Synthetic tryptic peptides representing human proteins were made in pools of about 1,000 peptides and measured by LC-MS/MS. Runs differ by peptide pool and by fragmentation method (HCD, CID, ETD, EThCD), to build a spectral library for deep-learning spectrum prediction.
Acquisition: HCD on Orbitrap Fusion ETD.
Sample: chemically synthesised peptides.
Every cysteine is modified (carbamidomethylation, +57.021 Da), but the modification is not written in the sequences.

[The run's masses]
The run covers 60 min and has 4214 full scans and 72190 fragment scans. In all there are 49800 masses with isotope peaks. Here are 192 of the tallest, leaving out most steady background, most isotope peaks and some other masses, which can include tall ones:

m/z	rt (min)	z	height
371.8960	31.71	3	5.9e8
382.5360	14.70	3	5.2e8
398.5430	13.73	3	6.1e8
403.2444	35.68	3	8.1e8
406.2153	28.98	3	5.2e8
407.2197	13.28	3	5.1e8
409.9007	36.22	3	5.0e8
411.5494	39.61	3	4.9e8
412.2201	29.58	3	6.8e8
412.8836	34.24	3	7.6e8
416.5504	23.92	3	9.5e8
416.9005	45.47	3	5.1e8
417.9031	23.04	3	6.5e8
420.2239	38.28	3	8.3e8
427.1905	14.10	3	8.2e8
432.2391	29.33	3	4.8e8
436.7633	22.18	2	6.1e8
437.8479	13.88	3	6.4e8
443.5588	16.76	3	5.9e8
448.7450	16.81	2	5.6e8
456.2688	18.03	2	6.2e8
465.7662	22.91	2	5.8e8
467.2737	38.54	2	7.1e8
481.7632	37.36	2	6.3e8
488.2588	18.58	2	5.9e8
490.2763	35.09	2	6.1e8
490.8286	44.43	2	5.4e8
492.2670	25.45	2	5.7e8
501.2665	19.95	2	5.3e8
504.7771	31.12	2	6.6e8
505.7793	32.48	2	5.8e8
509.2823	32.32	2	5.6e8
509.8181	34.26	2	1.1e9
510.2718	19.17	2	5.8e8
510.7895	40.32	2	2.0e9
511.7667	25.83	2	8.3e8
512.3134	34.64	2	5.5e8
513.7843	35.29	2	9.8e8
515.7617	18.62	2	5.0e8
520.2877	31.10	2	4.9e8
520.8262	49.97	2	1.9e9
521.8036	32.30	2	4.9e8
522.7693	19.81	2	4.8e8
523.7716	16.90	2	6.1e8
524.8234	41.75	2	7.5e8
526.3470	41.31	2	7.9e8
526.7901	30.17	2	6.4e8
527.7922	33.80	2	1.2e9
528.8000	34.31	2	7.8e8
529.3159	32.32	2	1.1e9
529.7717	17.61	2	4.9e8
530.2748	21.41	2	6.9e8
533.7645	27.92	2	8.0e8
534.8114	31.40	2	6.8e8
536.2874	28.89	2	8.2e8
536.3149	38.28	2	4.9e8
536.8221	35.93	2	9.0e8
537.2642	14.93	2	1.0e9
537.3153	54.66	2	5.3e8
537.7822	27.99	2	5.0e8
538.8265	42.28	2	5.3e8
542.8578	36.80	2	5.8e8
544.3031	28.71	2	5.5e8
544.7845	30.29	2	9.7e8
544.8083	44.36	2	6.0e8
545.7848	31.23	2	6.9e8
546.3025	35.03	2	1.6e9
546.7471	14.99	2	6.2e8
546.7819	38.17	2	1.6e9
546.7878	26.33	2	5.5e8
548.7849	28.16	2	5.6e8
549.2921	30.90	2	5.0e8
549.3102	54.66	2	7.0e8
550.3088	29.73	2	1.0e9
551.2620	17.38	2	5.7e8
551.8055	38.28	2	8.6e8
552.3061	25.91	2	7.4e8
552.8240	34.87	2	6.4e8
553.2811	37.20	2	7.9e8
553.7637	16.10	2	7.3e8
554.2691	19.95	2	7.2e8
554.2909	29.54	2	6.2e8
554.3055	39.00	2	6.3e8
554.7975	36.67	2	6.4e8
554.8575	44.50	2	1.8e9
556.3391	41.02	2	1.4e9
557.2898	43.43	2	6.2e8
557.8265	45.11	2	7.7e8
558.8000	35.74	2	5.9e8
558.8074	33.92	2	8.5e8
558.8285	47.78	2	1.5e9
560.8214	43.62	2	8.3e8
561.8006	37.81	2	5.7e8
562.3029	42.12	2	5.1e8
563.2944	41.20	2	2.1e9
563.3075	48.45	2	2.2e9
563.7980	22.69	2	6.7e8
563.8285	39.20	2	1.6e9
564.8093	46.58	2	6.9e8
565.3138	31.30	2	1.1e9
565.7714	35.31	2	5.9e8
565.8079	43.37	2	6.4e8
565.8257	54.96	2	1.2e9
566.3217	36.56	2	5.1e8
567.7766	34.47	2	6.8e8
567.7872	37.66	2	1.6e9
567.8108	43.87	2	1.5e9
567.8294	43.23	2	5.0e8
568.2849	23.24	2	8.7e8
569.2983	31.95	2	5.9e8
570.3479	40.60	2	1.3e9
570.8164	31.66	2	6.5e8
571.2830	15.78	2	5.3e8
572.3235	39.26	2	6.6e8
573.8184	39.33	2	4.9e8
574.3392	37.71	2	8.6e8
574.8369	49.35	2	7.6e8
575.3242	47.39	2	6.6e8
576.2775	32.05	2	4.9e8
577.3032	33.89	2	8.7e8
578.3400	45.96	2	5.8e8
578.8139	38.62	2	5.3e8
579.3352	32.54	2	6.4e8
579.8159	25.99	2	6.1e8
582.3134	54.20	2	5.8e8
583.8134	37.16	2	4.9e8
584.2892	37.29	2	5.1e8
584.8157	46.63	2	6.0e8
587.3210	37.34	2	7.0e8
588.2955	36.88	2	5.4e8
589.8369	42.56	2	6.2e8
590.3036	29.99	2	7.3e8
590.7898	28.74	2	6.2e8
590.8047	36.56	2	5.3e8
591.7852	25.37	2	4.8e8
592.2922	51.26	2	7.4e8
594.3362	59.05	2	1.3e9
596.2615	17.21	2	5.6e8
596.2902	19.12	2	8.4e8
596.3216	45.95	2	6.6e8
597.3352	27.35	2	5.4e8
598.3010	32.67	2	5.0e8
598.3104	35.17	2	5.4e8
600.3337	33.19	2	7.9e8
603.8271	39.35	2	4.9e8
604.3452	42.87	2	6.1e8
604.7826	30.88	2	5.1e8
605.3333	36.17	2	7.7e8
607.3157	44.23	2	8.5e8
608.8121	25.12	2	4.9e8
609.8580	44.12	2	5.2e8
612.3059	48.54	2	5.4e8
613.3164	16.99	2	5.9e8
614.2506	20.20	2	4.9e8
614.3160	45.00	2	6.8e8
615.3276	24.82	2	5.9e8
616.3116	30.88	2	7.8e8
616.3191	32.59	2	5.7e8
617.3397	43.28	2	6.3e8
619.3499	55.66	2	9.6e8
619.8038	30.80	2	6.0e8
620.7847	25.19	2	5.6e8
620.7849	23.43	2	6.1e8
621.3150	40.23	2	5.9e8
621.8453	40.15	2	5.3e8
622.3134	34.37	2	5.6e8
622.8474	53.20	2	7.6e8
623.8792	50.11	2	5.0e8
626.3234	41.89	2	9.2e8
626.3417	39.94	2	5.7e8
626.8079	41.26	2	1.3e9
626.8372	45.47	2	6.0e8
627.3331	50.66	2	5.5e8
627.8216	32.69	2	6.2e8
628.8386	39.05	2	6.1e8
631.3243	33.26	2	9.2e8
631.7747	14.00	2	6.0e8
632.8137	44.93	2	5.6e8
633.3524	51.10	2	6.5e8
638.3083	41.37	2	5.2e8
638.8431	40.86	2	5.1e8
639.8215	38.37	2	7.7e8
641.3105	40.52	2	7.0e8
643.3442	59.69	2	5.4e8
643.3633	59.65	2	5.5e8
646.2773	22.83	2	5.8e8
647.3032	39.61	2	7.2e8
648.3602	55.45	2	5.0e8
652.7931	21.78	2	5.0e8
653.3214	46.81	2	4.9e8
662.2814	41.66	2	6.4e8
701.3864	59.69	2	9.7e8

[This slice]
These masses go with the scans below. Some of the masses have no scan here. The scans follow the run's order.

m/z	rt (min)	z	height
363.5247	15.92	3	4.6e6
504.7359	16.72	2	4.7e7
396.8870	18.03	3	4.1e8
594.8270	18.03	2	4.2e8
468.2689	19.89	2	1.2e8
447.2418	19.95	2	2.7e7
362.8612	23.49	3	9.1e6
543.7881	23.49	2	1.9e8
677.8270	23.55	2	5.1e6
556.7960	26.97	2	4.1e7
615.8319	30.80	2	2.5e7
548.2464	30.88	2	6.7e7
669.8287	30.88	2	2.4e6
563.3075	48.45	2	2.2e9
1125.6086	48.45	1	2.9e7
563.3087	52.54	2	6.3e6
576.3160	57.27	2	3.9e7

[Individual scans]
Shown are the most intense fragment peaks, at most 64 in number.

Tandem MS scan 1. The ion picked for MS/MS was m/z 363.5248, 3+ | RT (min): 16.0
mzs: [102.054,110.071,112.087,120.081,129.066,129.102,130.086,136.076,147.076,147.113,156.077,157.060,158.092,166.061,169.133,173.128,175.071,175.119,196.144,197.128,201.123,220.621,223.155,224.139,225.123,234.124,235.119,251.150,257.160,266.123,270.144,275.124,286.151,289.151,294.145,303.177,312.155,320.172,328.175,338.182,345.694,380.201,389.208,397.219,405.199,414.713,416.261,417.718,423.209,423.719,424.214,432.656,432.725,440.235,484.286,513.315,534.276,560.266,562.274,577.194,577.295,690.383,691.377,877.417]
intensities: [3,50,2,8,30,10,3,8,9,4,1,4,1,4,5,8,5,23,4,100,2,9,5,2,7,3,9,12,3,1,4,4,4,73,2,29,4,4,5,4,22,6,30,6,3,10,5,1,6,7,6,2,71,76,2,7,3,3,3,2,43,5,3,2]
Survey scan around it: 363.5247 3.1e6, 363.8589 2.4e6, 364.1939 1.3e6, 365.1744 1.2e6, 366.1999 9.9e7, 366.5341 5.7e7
Labelled peaks: no assignments
Top hit: no peptide assigned

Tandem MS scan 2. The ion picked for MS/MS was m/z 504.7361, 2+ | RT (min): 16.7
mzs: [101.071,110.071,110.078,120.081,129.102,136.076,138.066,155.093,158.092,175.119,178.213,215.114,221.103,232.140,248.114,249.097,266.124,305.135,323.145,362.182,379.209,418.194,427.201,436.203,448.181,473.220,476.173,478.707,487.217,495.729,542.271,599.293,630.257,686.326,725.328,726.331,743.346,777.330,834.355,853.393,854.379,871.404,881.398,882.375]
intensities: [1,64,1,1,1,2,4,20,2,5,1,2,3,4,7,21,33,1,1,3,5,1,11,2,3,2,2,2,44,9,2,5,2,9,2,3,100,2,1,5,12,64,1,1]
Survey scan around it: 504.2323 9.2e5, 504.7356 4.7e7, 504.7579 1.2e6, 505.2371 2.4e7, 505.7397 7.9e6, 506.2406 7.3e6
Labelled peaks:
  175.119 y1 +R
  232.140 y2 +G
  379.209 y3 +F
  542.271 y4 +Y
  599.293 y5 +G
  686.326 y6 +S
  743.346 y7 +G
  871.404 y8 +Q
  436.203 y8²⁺
  266.124 b2 +HQ
  323.145 b3 +G
  630.257 b6 +SGY
  777.330 b7 +F
  834.355 b8 +G
  158.092 y1-NH3
  215.114 y2-NH3
  362.182 y3-NH3
  725.328 y7-H2O
  853.393 y8-H2O
  854.379 y8-NH3
  427.201 y8-H2O²⁺
  248.114 b2-H2O
  249.097 b2-NH3
  305.135 b3-H2O
  495.729 precursor-H2O²⁺
  101.071 imm(Q)
  110.071 imm(H)
  120.081 imm(F)
  136.076 imm(Y)
Top hit: HQGSGYFGR
P(correct): 99%
Other candidates: nothing close

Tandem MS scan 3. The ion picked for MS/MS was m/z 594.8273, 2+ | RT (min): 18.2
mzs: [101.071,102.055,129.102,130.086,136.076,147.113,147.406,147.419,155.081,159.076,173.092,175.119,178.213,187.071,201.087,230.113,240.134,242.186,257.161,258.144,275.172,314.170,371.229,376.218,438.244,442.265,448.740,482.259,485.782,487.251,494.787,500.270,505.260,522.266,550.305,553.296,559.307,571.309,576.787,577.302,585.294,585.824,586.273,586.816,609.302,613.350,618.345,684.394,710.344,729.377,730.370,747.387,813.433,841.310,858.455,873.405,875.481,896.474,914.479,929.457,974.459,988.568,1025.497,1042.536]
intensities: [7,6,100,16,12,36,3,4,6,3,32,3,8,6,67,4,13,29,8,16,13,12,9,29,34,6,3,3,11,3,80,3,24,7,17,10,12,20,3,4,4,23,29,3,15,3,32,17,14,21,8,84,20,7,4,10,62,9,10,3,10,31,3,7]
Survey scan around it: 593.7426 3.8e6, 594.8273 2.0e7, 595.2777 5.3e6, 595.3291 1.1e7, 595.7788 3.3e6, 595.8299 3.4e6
Labelled peaks:
  147.113 y1 +K
  275.172 y2 +Q
  376.218 y3 +T
  505.260 y4 +E
  618.345 y5 +I
  747.387 y6 +E
  875.481 y7 +K
  438.244 y7²⁺
  988.568 y8 +L
  494.787 y8²⁺
  559.307 y9²⁺ +E
  201.087 b2 +AE
  314.170 b3 +L
  442.265 b4 +K
  571.309 b5 +E
  684.394 b6 +I
  813.433 b7 +E
  914.479 b8 +T
  1042.536 b9 +Q
  129.102 y1-H2O
  130.086 y1-NH3
  257.161 y2-H2O
  258.144 y2-NH3
  487.251 y4-H2O
  729.377 y6-H2O
  858.455 y7-NH3
  485.782 y8-H2O²⁺
  550.305 y9-H2O²⁺
  553.296 b5-H2O
  896.474 b8-H2O
  448.740 b8-H2O²⁺
  173.092 a2
  585.824 precursor-H2O²⁺
  230.113 internal TQ
  242.186 internal LK
  371.229 internal ELK
  500.270 internal ELKE
  101.071 imm(Q)
  102.055 imm(E)
  730.370 y6-H2O iso1
Top hit: AELKEIETQK
P(correct): 99%
Other candidates: nothing close

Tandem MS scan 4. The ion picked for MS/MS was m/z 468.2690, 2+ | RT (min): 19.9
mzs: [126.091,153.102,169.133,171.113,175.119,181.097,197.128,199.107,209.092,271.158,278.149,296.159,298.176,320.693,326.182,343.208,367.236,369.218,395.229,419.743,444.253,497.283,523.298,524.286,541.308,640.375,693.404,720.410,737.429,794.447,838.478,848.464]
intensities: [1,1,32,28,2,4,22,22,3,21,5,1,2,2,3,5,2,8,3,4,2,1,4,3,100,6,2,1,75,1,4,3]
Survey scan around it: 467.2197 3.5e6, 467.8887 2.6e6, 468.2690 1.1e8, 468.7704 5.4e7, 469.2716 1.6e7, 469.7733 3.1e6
Labelled peaks:
  175.119 y1 +R
  343.208 y3 +PA
  444.253 y4 +T
  541.308 y5 +P
  271.158 y5²⁺
  640.375 y6 +V
  320.693 y6²⁺
  737.429 y7 +P
  369.218 y7²⁺
  838.478 y8 +T
  419.743 y8²⁺
  199.107 b2 +PT
  296.159 b3 +P
  395.229 b4 +V
  326.182 y3-NH3
  523.298 y5-H2O
  524.286 y5-NH3
  181.097 b2-H2O
  278.149 b3-H2O
  171.113 a2
  367.236 a4
  169.133 internal PV-CO
  197.128 internal PV
  298.176 internal TPV
Top hit: PTPVPTPAR
P(correct): 99%
Other candidates: nothing close

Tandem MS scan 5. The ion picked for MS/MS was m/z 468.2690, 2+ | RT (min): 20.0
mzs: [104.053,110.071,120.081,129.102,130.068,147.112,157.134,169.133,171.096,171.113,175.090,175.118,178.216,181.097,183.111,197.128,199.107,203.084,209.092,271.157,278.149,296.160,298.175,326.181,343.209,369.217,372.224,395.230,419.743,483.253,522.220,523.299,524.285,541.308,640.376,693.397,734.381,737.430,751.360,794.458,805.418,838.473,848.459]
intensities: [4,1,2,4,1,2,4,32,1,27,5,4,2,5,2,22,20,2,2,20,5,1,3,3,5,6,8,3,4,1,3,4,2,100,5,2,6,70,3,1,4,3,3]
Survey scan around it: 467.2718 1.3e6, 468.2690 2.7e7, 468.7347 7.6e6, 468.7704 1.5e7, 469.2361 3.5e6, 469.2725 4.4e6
The same precursor as scan 4 and at about the same time. Shared peaks include scan 4's y3, y5, y5²⁺, y6, y7, y7²⁺, y8 and y8²⁺.
Labelled peaks:
  175.118 y1 +R
  343.209 y3 +PA
  541.308 y5 +PT
  271.157 y5²⁺
  640.376 y6 +V
  737.430 y7 +P
  369.217 y7²⁺
  838.473 y8 +T
  419.743 y8²⁺
  199.107 b2 +PT
  296.160 b3 +P
  395.230 b4 +V
  326.181 y3-NH3
  523.299 y5-H2O
  524.285 y5-NH3
  181.097 b2-H2O
  278.149 b3-H2O
  171.113 a2
  169.133 internal PV-CO
  197.128 internal PV
  298.175 internal TPV
Top hit: PTPVPTPAR
P(correct): 99%
Other candidates: nothing close

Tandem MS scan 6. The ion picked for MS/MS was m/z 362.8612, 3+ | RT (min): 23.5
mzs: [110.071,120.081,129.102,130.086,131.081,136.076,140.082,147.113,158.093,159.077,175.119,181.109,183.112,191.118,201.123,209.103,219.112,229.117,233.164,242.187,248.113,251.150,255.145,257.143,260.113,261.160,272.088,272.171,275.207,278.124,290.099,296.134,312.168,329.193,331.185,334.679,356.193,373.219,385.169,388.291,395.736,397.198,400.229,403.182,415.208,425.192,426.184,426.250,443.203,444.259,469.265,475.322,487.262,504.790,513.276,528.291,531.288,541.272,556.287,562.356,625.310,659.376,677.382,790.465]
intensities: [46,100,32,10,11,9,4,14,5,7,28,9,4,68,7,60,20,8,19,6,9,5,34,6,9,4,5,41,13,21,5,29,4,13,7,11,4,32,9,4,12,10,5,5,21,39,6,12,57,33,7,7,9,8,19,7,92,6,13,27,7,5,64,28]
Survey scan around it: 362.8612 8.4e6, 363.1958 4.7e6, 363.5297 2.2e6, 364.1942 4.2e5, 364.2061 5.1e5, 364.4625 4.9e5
Labelled peaks:
  175.119 y1 +R
  272.171 y2 +P
  373.219 y3 +T
  444.259 y4 +A
  531.288 y5 +S
  209.103 b2 +HA
  296.134 b3 +S
  443.203 b4 +F
  556.287 b5 +L
  158.093 y1-NH3
  255.145 y2-NH3
  356.193 y3-NH3
  426.250 y4-H2O
  513.276 y5-H2O
  257.143 y5-H2O²⁺
  278.124 b3-H2O
  425.192 b4-H2O
  625.310 b6-H2O
  181.109 a2
  415.208 a4
  528.291 a5
  131.081 internal AS-CO
  159.077 internal AS
  183.112 internal LS-H2O
  201.123 internal LS
  233.164 internal FL-CO
  261.160 internal FL
  110.071 imm(H)
  120.081 imm(F)
Top hit: HASFLSATPR
P(correct): 99%
Other candidates: nothing close

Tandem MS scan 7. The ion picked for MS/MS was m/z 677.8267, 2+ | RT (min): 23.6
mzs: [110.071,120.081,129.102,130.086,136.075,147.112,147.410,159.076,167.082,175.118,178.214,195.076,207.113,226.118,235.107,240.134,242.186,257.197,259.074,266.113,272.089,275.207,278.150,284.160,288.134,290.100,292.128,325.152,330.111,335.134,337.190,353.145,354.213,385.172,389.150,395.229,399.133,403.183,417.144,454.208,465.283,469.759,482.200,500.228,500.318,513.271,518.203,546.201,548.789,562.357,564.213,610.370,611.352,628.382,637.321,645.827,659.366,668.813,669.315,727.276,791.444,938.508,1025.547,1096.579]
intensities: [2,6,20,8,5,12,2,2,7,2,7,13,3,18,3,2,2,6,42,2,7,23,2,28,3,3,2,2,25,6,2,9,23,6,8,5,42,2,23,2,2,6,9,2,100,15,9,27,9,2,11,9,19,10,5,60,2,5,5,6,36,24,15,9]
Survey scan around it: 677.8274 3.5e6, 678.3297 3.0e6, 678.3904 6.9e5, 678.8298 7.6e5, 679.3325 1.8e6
Labelled peaks:
  147.112 y1 +K
  275.207 y2 +K
  500.318 y4 +PQ
  628.382 y5 +Q
  791.444 y6 +Y
  938.508 y7 +F
  469.759 y7²⁺
  1025.547 y8 +S
  513.271 y8²⁺
  1096.579 y9 +A
  548.789 y9²⁺
  259.074 b2 +[-17.0265]-QM[+15.9949]
  330.111 b3 +A
  417.144 b4 +S
  564.213 b5 +F
  727.276 b6 +Y
  129.102 y1-H2O
  130.086 y1-NH3
  257.197 y2-H2O
  611.352 y5-NH3
  195.076 b2-CH4SO
  266.113 b3-CH4SO
  353.145 b4-CH4SO
  399.133 b4-H2O
  546.201 b5-H2O
  389.150 a4
  645.827 precursor-CH4SO²⁺
  668.813 precursor-H2O²⁺
  669.315 precursor-NH3²⁺
  159.076 internal AS
  207.113 internal SF-CO
  226.118 internal QP
  235.107 internal SF
  292.128 internal YQ
  354.213 internal PQK
  120.081 imm(F)
  136.075 imm(Y)
Top hit: [-17.0265]-QM[+15.9949]ASFYQPQKK
P(correct): 99%
Other candidates: nothing close

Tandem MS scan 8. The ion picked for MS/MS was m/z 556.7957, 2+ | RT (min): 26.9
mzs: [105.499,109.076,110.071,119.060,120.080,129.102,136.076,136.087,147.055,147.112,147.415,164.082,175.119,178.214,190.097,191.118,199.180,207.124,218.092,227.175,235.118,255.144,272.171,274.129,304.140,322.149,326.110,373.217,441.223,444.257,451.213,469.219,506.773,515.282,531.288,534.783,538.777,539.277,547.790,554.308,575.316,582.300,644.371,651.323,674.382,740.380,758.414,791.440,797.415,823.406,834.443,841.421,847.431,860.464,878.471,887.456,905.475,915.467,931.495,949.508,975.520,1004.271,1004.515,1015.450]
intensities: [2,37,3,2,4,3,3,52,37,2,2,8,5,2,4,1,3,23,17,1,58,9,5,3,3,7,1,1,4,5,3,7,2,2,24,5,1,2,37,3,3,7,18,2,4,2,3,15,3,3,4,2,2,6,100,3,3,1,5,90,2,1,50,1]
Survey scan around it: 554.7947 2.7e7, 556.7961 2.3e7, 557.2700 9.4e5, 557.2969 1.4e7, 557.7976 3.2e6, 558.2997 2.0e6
Labelled peaks:
  175.119 y1 +R
  272.171 y2 +P
  373.217 y3 +T
  444.257 y4 +A
  531.288 y5 +S
  644.371 y6 +L
  791.440 y7 +F
  878.471 y8 +S
  949.508 y9 +A
  164.082 b1 +[+26.0157]-H
  235.118 b2 +A
  322.149 b3 +S
  469.219 b4 +F
  582.300 b5 +L
  841.421 b8 +SAT
  255.144 y2-NH3
  860.464 y8-H2O
  931.495 y9-H2O
  304.140 b3-H2O
  451.213 b4-H2O
  651.323 b6-H2O
  823.406 b8-H2O
  136.087 a1
  207.124 a2
  441.223 a4
  554.308 a5
  547.790 precursor-H2O²⁺
  110.071 imm(H)
  120.080 imm(F)
Top hit: [+26.0157]-HASFLSATPR
P(correct): 45%
Other candidates: nothing close

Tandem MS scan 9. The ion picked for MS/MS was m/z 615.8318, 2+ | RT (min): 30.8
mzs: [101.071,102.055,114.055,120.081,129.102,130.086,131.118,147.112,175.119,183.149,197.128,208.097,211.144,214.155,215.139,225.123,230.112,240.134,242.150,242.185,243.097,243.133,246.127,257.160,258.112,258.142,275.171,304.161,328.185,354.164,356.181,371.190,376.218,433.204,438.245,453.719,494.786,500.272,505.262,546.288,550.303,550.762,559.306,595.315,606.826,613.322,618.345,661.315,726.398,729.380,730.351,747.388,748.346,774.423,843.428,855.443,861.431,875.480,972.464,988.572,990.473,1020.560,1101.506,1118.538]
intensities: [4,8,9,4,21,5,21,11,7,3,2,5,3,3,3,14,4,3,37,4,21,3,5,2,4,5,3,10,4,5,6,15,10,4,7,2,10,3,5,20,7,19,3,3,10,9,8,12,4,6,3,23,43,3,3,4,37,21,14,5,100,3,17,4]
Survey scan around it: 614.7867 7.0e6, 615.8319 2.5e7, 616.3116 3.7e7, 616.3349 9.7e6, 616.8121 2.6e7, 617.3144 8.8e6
Compared with scan 3, this peptide measures about 42.01 Da heavier. Shared peaks include that scan's y4, y5, y6, y7, y7²⁺, y8, y8²⁺ and y9²⁺. Moved by the same mass: that scan's b2 to 243.097, b3 to 356.181, b5 to 613.322, b6 to 726.398, b7 to 855.443.
Labelled peaks:
  147.112 y1 +K
  275.171 y2 +Q
  376.218 y3 +T
  505.262 y4 +E
  618.345 y5 +I
  747.388 y6 +E
  875.480 y7 +K
  438.245 y7²⁺
  988.572 y8 +L
  494.786 y8²⁺
  559.306 y9²⁺ +E
  114.055 b1 +[+42.0106]-A
  243.097 b2 +E
  356.181 b3 +L
  613.322 b5 +KE
  726.398 b6 +I
  855.443 b7 +E
  129.102 y1-H2O
  130.086 y1-NH3
  257.160 y2-H2O
  258.142 y2-NH3
  729.380 y6-H2O
  550.303 y9-H2O²⁺
  328.185 a3
  606.826 precursor-H2O²⁺
  500.272 internal ELKE
  101.071 imm(Q)
  102.055 imm(E)
Top hit: [+42.0106]-AELKEIETQK
P(correct): 85%
Other candidates: nothing close

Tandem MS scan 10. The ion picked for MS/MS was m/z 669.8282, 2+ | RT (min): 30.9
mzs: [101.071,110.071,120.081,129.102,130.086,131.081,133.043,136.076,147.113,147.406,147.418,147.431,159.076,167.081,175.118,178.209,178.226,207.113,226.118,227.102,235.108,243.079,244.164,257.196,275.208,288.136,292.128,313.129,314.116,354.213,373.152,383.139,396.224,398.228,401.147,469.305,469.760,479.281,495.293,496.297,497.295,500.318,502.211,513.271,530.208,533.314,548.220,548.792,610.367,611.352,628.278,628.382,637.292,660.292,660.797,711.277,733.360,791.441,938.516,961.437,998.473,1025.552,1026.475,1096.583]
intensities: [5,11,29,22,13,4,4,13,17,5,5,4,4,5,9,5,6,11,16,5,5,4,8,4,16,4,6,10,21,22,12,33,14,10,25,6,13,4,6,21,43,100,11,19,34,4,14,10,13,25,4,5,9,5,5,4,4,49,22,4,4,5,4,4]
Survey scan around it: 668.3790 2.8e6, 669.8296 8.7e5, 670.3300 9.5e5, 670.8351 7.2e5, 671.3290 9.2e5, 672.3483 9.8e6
Relative to scan 7, this peptide measures about 16.00 Da lighter. Shared peaks include that scan's y5, y6, y7, y7²⁺, y8, y8²⁺, y9 and y9²⁺. Shifted by that mass: scan 7's b2 to 243.079, b3 to 314.116, b4 to 401.147, b5 to 548.220, b6 to 711.277.
Labelled peaks:
  147.113 y1 +K
  275.208 y2 +K
  500.318 y4 +PQ
  628.382 y5 +Q
  791.441 y6 +Y
  396.224 y6²⁺
  938.516 y7 +F
  469.760 y7²⁺
  1025.552 y8 +S
  513.271 y8²⁺
  1096.583 y9 +A
  548.792 y9²⁺
  243.079 b2 +[-17.0265]-QM
  314.116 b3 +A
  401.147 b4 +S
  548.220 b5 +F
  711.277 b6 +Y
  129.102 y1-H2O
  130.086 y1-NH3
  257.196 y2-H2O
  611.352 y5-NH3
  383.139 b4-H2O
  530.208 b5-H2O
  373.152 a4
  131.081 internal AS-CO
  159.076 internal AS
  207.113 internal SF-CO
  226.118 internal QP
  235.108 internal SF
  292.128 internal YQ
  354.213 internal PQK
  101.071 imm(Q)
  120.081 imm(F)
  136.076 imm(Y)
Top hit: [-17.0265]-QMASFYQPQKK
P(correct): 99%
Other candidates: nothing close

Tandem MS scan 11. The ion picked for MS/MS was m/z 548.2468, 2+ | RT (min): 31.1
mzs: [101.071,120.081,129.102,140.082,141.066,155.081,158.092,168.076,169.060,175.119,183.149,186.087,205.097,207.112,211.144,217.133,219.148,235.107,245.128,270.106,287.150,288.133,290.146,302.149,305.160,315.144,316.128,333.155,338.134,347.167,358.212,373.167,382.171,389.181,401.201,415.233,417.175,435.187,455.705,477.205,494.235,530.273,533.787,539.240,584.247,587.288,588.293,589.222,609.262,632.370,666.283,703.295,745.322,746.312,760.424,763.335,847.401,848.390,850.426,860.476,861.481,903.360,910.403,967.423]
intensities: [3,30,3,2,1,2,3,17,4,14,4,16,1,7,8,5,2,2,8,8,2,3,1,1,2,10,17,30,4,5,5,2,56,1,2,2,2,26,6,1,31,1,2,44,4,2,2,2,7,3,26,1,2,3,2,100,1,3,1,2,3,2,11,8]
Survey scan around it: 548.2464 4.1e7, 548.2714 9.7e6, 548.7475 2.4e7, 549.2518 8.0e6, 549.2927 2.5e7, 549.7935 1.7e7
Labelled peaks:
  175.119 y1 +R
  290.146 y2 +D
  347.167 y3 +G
  494.235 y4 +F
  609.262 y5 +D
  666.283 y6 +G
  763.335 y7 +P
  382.171 y7²⁺
  910.403 y8 +F
  455.705 y8²⁺
  967.423 y9 +G
  186.087 b2 +QG
  333.155 b3 +F
  477.205 y4-NH3
  745.322 y7-H2O
  746.312 y7-NH3
  373.167 y7-H2O²⁺
  168.076 b2-H2O
  169.060 b2-NH3
  315.144 b3-H2O
  316.128 b3-NH3
  584.247 b6-H2O
  903.360 b9-H2O
  101.071 a1
  158.092 a2
  305.160 a3
  539.240 precursor-H2O²⁺
  155.081 internal PG
  205.097 internal GF
  217.133 internal FP-CO
  245.128 internal FP
  270.106 internal PGD
  302.149 internal GFP
  417.175 internal FPGD
  589.222 internal PGDFGD
  120.081 imm(F)
Top hit: QGFPGDFGDR
P(correct): 99%
Other candidates: nothing close

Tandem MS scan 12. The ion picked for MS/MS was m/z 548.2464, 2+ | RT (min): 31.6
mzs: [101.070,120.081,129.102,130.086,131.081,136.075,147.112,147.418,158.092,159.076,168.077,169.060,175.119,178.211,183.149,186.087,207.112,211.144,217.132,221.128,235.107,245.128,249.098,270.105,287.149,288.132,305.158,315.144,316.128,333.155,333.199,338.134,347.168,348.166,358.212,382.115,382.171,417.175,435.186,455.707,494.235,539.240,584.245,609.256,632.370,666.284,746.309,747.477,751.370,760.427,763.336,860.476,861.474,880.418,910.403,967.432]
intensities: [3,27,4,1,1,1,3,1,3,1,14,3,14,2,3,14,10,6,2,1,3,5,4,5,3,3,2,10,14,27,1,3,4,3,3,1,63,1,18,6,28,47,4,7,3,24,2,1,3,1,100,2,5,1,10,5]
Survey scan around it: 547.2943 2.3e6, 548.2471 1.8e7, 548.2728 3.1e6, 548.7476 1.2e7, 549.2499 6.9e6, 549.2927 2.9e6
Same precursor as scan 11 and at about the same time. Shared peaks include that scan's y4, y5, y6, y7, y7²⁺, y8, y8²⁺ and y9.
Labelled peaks:
  175.119 y1 +R
  347.168 y3 +GD
  494.235 y4 +F
  609.256 y5 +D
  666.284 y6 +G
  763.336 y7 +P
  382.171 y7²⁺
  910.403 y8 +F
  455.707 y8²⁺
  967.432 y9 +G
  186.087 b2 +QG
  333.155 b3 +F
  746.309 y7-NH3
  168.077 b2-H2O
  169.060 b2-NH3
  315.144 b3-H2O
  316.128 b3-NH3
  584.245 b6-H2O
  101.070 a1
  158.092 a2
  305.158 a3
  539.240 precursor-H2O²⁺
  217.132 internal FP-CO
  245.128 internal FP
  270.105 internal PGD
  417.175 internal FPGD
  120.081 imm(F)
Top hit: QGFPGDFGDR
P(correct): 99%
Other candidates: nothing close

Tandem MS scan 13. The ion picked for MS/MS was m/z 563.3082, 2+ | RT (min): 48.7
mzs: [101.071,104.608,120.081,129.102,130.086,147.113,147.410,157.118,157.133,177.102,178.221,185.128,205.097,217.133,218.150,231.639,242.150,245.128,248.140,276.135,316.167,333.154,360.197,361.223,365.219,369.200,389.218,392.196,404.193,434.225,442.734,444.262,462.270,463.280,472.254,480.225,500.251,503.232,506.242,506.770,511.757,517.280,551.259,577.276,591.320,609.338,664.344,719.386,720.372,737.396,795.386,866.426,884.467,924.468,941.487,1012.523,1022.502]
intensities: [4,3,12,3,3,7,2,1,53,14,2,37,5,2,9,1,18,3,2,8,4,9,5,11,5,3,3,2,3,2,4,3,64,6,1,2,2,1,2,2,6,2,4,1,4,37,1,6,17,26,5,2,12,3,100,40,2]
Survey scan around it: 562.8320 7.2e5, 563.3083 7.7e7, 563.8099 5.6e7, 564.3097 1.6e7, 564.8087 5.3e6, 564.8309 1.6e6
Labelled peaks:
  147.113 y1 +K
  218.150 y2 +A
  365.219 y3 +F
  462.270 y4 +P
  609.338 y5 +F
  737.396 y6 +Q
  369.200 y6²⁺
  884.467 y7 +F
  442.734 y7²⁺
  941.487 y8 +G
  1012.523 y9 +A
  506.770 y9²⁺
  185.128 b2 +LA
  242.150 b3 +G
  389.218 b4 +F
  517.280 b5 +Q
  664.344 b6 +F
  129.102 y1-H2O
  130.086 y1-NH3
  444.262 y4-H2O
  720.372 y6-NH3
  434.225 y7-NH3²⁺
  924.468 y8-NH3
  500.251 b5-NH3
  157.133 a2
  361.223 a4
  177.102 internal GF-CO
  205.097 internal GF
  217.133 internal FP-CO
  245.128 internal FP
  248.140 internal FQ-CO
  276.135 internal FQ
  316.167 internal PFA
  333.154 internal GFQ
  392.196 internal FPF
  404.193 internal AGFQ
  480.225 internal GFQF
  101.071 imm(Q)
  120.081 imm(F)
  463.280 y4 iso1
Top hit: LAGFQFPFAK
P(correct): 99%
Other candidates: nothing close

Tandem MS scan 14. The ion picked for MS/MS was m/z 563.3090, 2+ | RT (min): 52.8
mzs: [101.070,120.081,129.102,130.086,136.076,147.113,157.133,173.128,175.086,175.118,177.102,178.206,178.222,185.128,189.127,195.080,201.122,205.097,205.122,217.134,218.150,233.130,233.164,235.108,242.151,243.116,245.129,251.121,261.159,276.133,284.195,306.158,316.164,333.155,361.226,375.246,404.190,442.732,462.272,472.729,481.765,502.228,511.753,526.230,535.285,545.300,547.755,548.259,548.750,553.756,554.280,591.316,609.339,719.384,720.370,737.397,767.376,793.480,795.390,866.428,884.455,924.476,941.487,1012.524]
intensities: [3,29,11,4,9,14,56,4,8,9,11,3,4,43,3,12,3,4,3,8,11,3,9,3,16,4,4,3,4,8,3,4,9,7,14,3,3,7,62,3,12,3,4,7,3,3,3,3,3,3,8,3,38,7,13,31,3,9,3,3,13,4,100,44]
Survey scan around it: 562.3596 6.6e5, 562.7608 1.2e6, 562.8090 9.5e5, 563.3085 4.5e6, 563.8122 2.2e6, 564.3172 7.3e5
Same precursor as scan 13, but 4 min later. Shared peaks include that scan's y1, y2, y4, y5, y6, y7²⁺, y8 and y9.
Labelled peaks:
  147.113 y1 +K
  218.150 y2 +A
  462.272 y4 +PF
  609.339 y5 +F
  737.397 y6 +Q
  442.732 y7²⁺ +F
  941.487 y8 +G
  1012.524 y9 +A
  185.128 b2 +LA
  242.151 b3 +G
  129.102 y1-H2O
  130.086 y1-NH3
  201.122 y2-NH3
  720.370 y6-NH3
  157.133 a2
  177.102 internal GF-CO
  205.097 internal GF
  217.134 internal FP-CO
  245.129 internal FP
  276.133 internal FQ
  316.164 internal PFA
  333.155 internal GFQ
  404.190 internal AGFQ
  101.070 imm(Q)
  120.081 imm(F)
Top hit: LAGFQFPFAK
P(correct): 99%
Other candidates: nothing close

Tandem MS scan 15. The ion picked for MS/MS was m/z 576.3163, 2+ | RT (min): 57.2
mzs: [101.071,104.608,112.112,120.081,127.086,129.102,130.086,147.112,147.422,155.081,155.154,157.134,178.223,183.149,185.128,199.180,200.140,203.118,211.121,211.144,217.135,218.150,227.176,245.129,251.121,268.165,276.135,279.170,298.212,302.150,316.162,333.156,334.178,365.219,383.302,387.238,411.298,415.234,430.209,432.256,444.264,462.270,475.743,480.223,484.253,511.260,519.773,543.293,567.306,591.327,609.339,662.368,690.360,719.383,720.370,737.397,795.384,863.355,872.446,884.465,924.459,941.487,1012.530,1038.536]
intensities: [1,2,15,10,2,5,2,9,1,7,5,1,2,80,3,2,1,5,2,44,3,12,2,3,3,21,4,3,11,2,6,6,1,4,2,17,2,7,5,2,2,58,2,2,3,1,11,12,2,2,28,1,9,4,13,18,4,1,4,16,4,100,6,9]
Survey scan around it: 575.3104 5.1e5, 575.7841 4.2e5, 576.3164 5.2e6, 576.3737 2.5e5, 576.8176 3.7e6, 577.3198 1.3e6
Relative to scan 14, the neutral mass is about 26.01 Da heavier. Shared peaks include scan 14's y1, y2, y4, y5, y6, y8 and y9. Shifted by that mass: scan 14's b2 to 211.144, b3 to 268.165.
Labelled peaks:
  147.112 y1 +K
  218.150 y2 +A
  365.219 y3 +F
  462.270 y4 +P
  609.339 y5 +F
  737.397 y6 +Q
  884.465 y7 +F
  941.487 y8 +G
  1012.530 y9 +A
  211.144 b2 +[+26.0157]-LA
  268.165 b3 +G
  415.234 b4 +F
  543.293 b5 +Q
  690.360 b6 +F
  129.102 y1-H2O
  130.086 y1-NH3
  200.140 y2-H2O
  444.264 y4-H2O
  720.370 y6-NH3
  924.459 y8-NH3
  112.112 a1
  183.149 a2
  387.238 a4
  662.368 a6
  567.306 precursor-H2O²⁺
  217.135 internal FP-CO
  245.129 internal FP
  276.135 internal FQ
  316.162 internal PFA
  333.156 internal GFQ
  480.223 internal GFQF
  101.071 imm(Q)
  120.081 imm(F)
Top hit: [+26.0157]-LAGFQFPFAK
P(correct): 75%
Other candidates: nothing close

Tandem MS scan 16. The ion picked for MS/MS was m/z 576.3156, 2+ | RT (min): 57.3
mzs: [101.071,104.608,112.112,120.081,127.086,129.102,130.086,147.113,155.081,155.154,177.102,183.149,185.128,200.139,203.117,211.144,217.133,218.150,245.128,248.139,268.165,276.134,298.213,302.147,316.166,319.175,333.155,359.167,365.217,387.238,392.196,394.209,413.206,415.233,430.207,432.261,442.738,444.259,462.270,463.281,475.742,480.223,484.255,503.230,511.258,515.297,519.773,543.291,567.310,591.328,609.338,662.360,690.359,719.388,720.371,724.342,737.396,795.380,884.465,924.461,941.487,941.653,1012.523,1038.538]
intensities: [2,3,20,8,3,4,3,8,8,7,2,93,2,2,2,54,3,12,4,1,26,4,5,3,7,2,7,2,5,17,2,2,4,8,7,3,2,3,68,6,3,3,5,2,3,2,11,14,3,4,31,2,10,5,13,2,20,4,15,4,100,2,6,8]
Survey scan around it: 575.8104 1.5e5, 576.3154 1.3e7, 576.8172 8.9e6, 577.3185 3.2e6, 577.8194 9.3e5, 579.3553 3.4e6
Compared with scan 14, this peptide measures about 26.01 Da heavier. Recurring here: that scan's y1, y2, y4, y5, y6, y7²⁺, y8 and y9. Shifted by that mass: scan 14's b2 to 211.144, b3 to 268.165.
Labelled peaks:
  147.113 y1 +K
  218.150 y2 +A
  365.217 y3 +F
  462.270 y4 +P
  609.338 y5 +F
  737.396 y6 +Q
  884.465 y7 +F
  442.738 y7²⁺
  941.487 y8 +G
  1012.523 y9 +A
  211.144 b2 +[+26.0157]-LA
  268.165 b3 +G
  415.233 b4 +F
  543.291 b5 +Q
  690.359 b6 +F
  129.102 y1-H2O
  130.086 y1-NH3
  200.139 y2-H2O
  444.259 y4-H2O
  720.371 y6-NH3
  924.461 y8-NH3
  112.112 a1
  183.149 a2
  387.238 a4
  515.297 a5
  662.360 a6
  567.310 precursor-H2O²⁺
  217.133 internal FP-CO
  245.128 internal FP
  248.139 internal FQ-CO
  276.134 internal FQ
  316.166 internal PFA
  333.155 internal GFQ
  392.196 internal FPF
  480.223 internal GFQF
  101.071 imm(Q)
  120.081 imm(F)
  463.281 y4 iso1
Top hit: [+26.0157]-LAGFQFPFAK
P(correct): 80%
Other candidates: nothing close

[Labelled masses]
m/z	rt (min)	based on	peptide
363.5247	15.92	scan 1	unlabelled
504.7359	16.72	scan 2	HQGSGYFGR
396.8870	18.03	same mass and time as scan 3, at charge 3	AELKEIETQK
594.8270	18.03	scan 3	AELKEIETQK
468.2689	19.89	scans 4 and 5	PTPVPTPAR
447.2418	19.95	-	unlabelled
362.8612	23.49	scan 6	HASFLSATPR
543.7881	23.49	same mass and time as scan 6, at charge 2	HASFLSATPR
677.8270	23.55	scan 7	[-17.0265]-QM[+15.9949]ASFYQPQKK
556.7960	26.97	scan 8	[+26.0157]-HASFLSATPR (only a guess)
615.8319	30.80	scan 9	[+42.0106]-AELKEIETQK
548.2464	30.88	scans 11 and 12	QGFPGDFGDR
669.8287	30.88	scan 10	[-17.0265]-QMASFYQPQKK
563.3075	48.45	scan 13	LAGFQFPFAK
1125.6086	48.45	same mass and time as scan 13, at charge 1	LAGFQFPFAK
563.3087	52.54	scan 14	LAGFQFPFAK
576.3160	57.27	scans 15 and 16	[+26.0157]-LAGFQFPFAK (uncertain)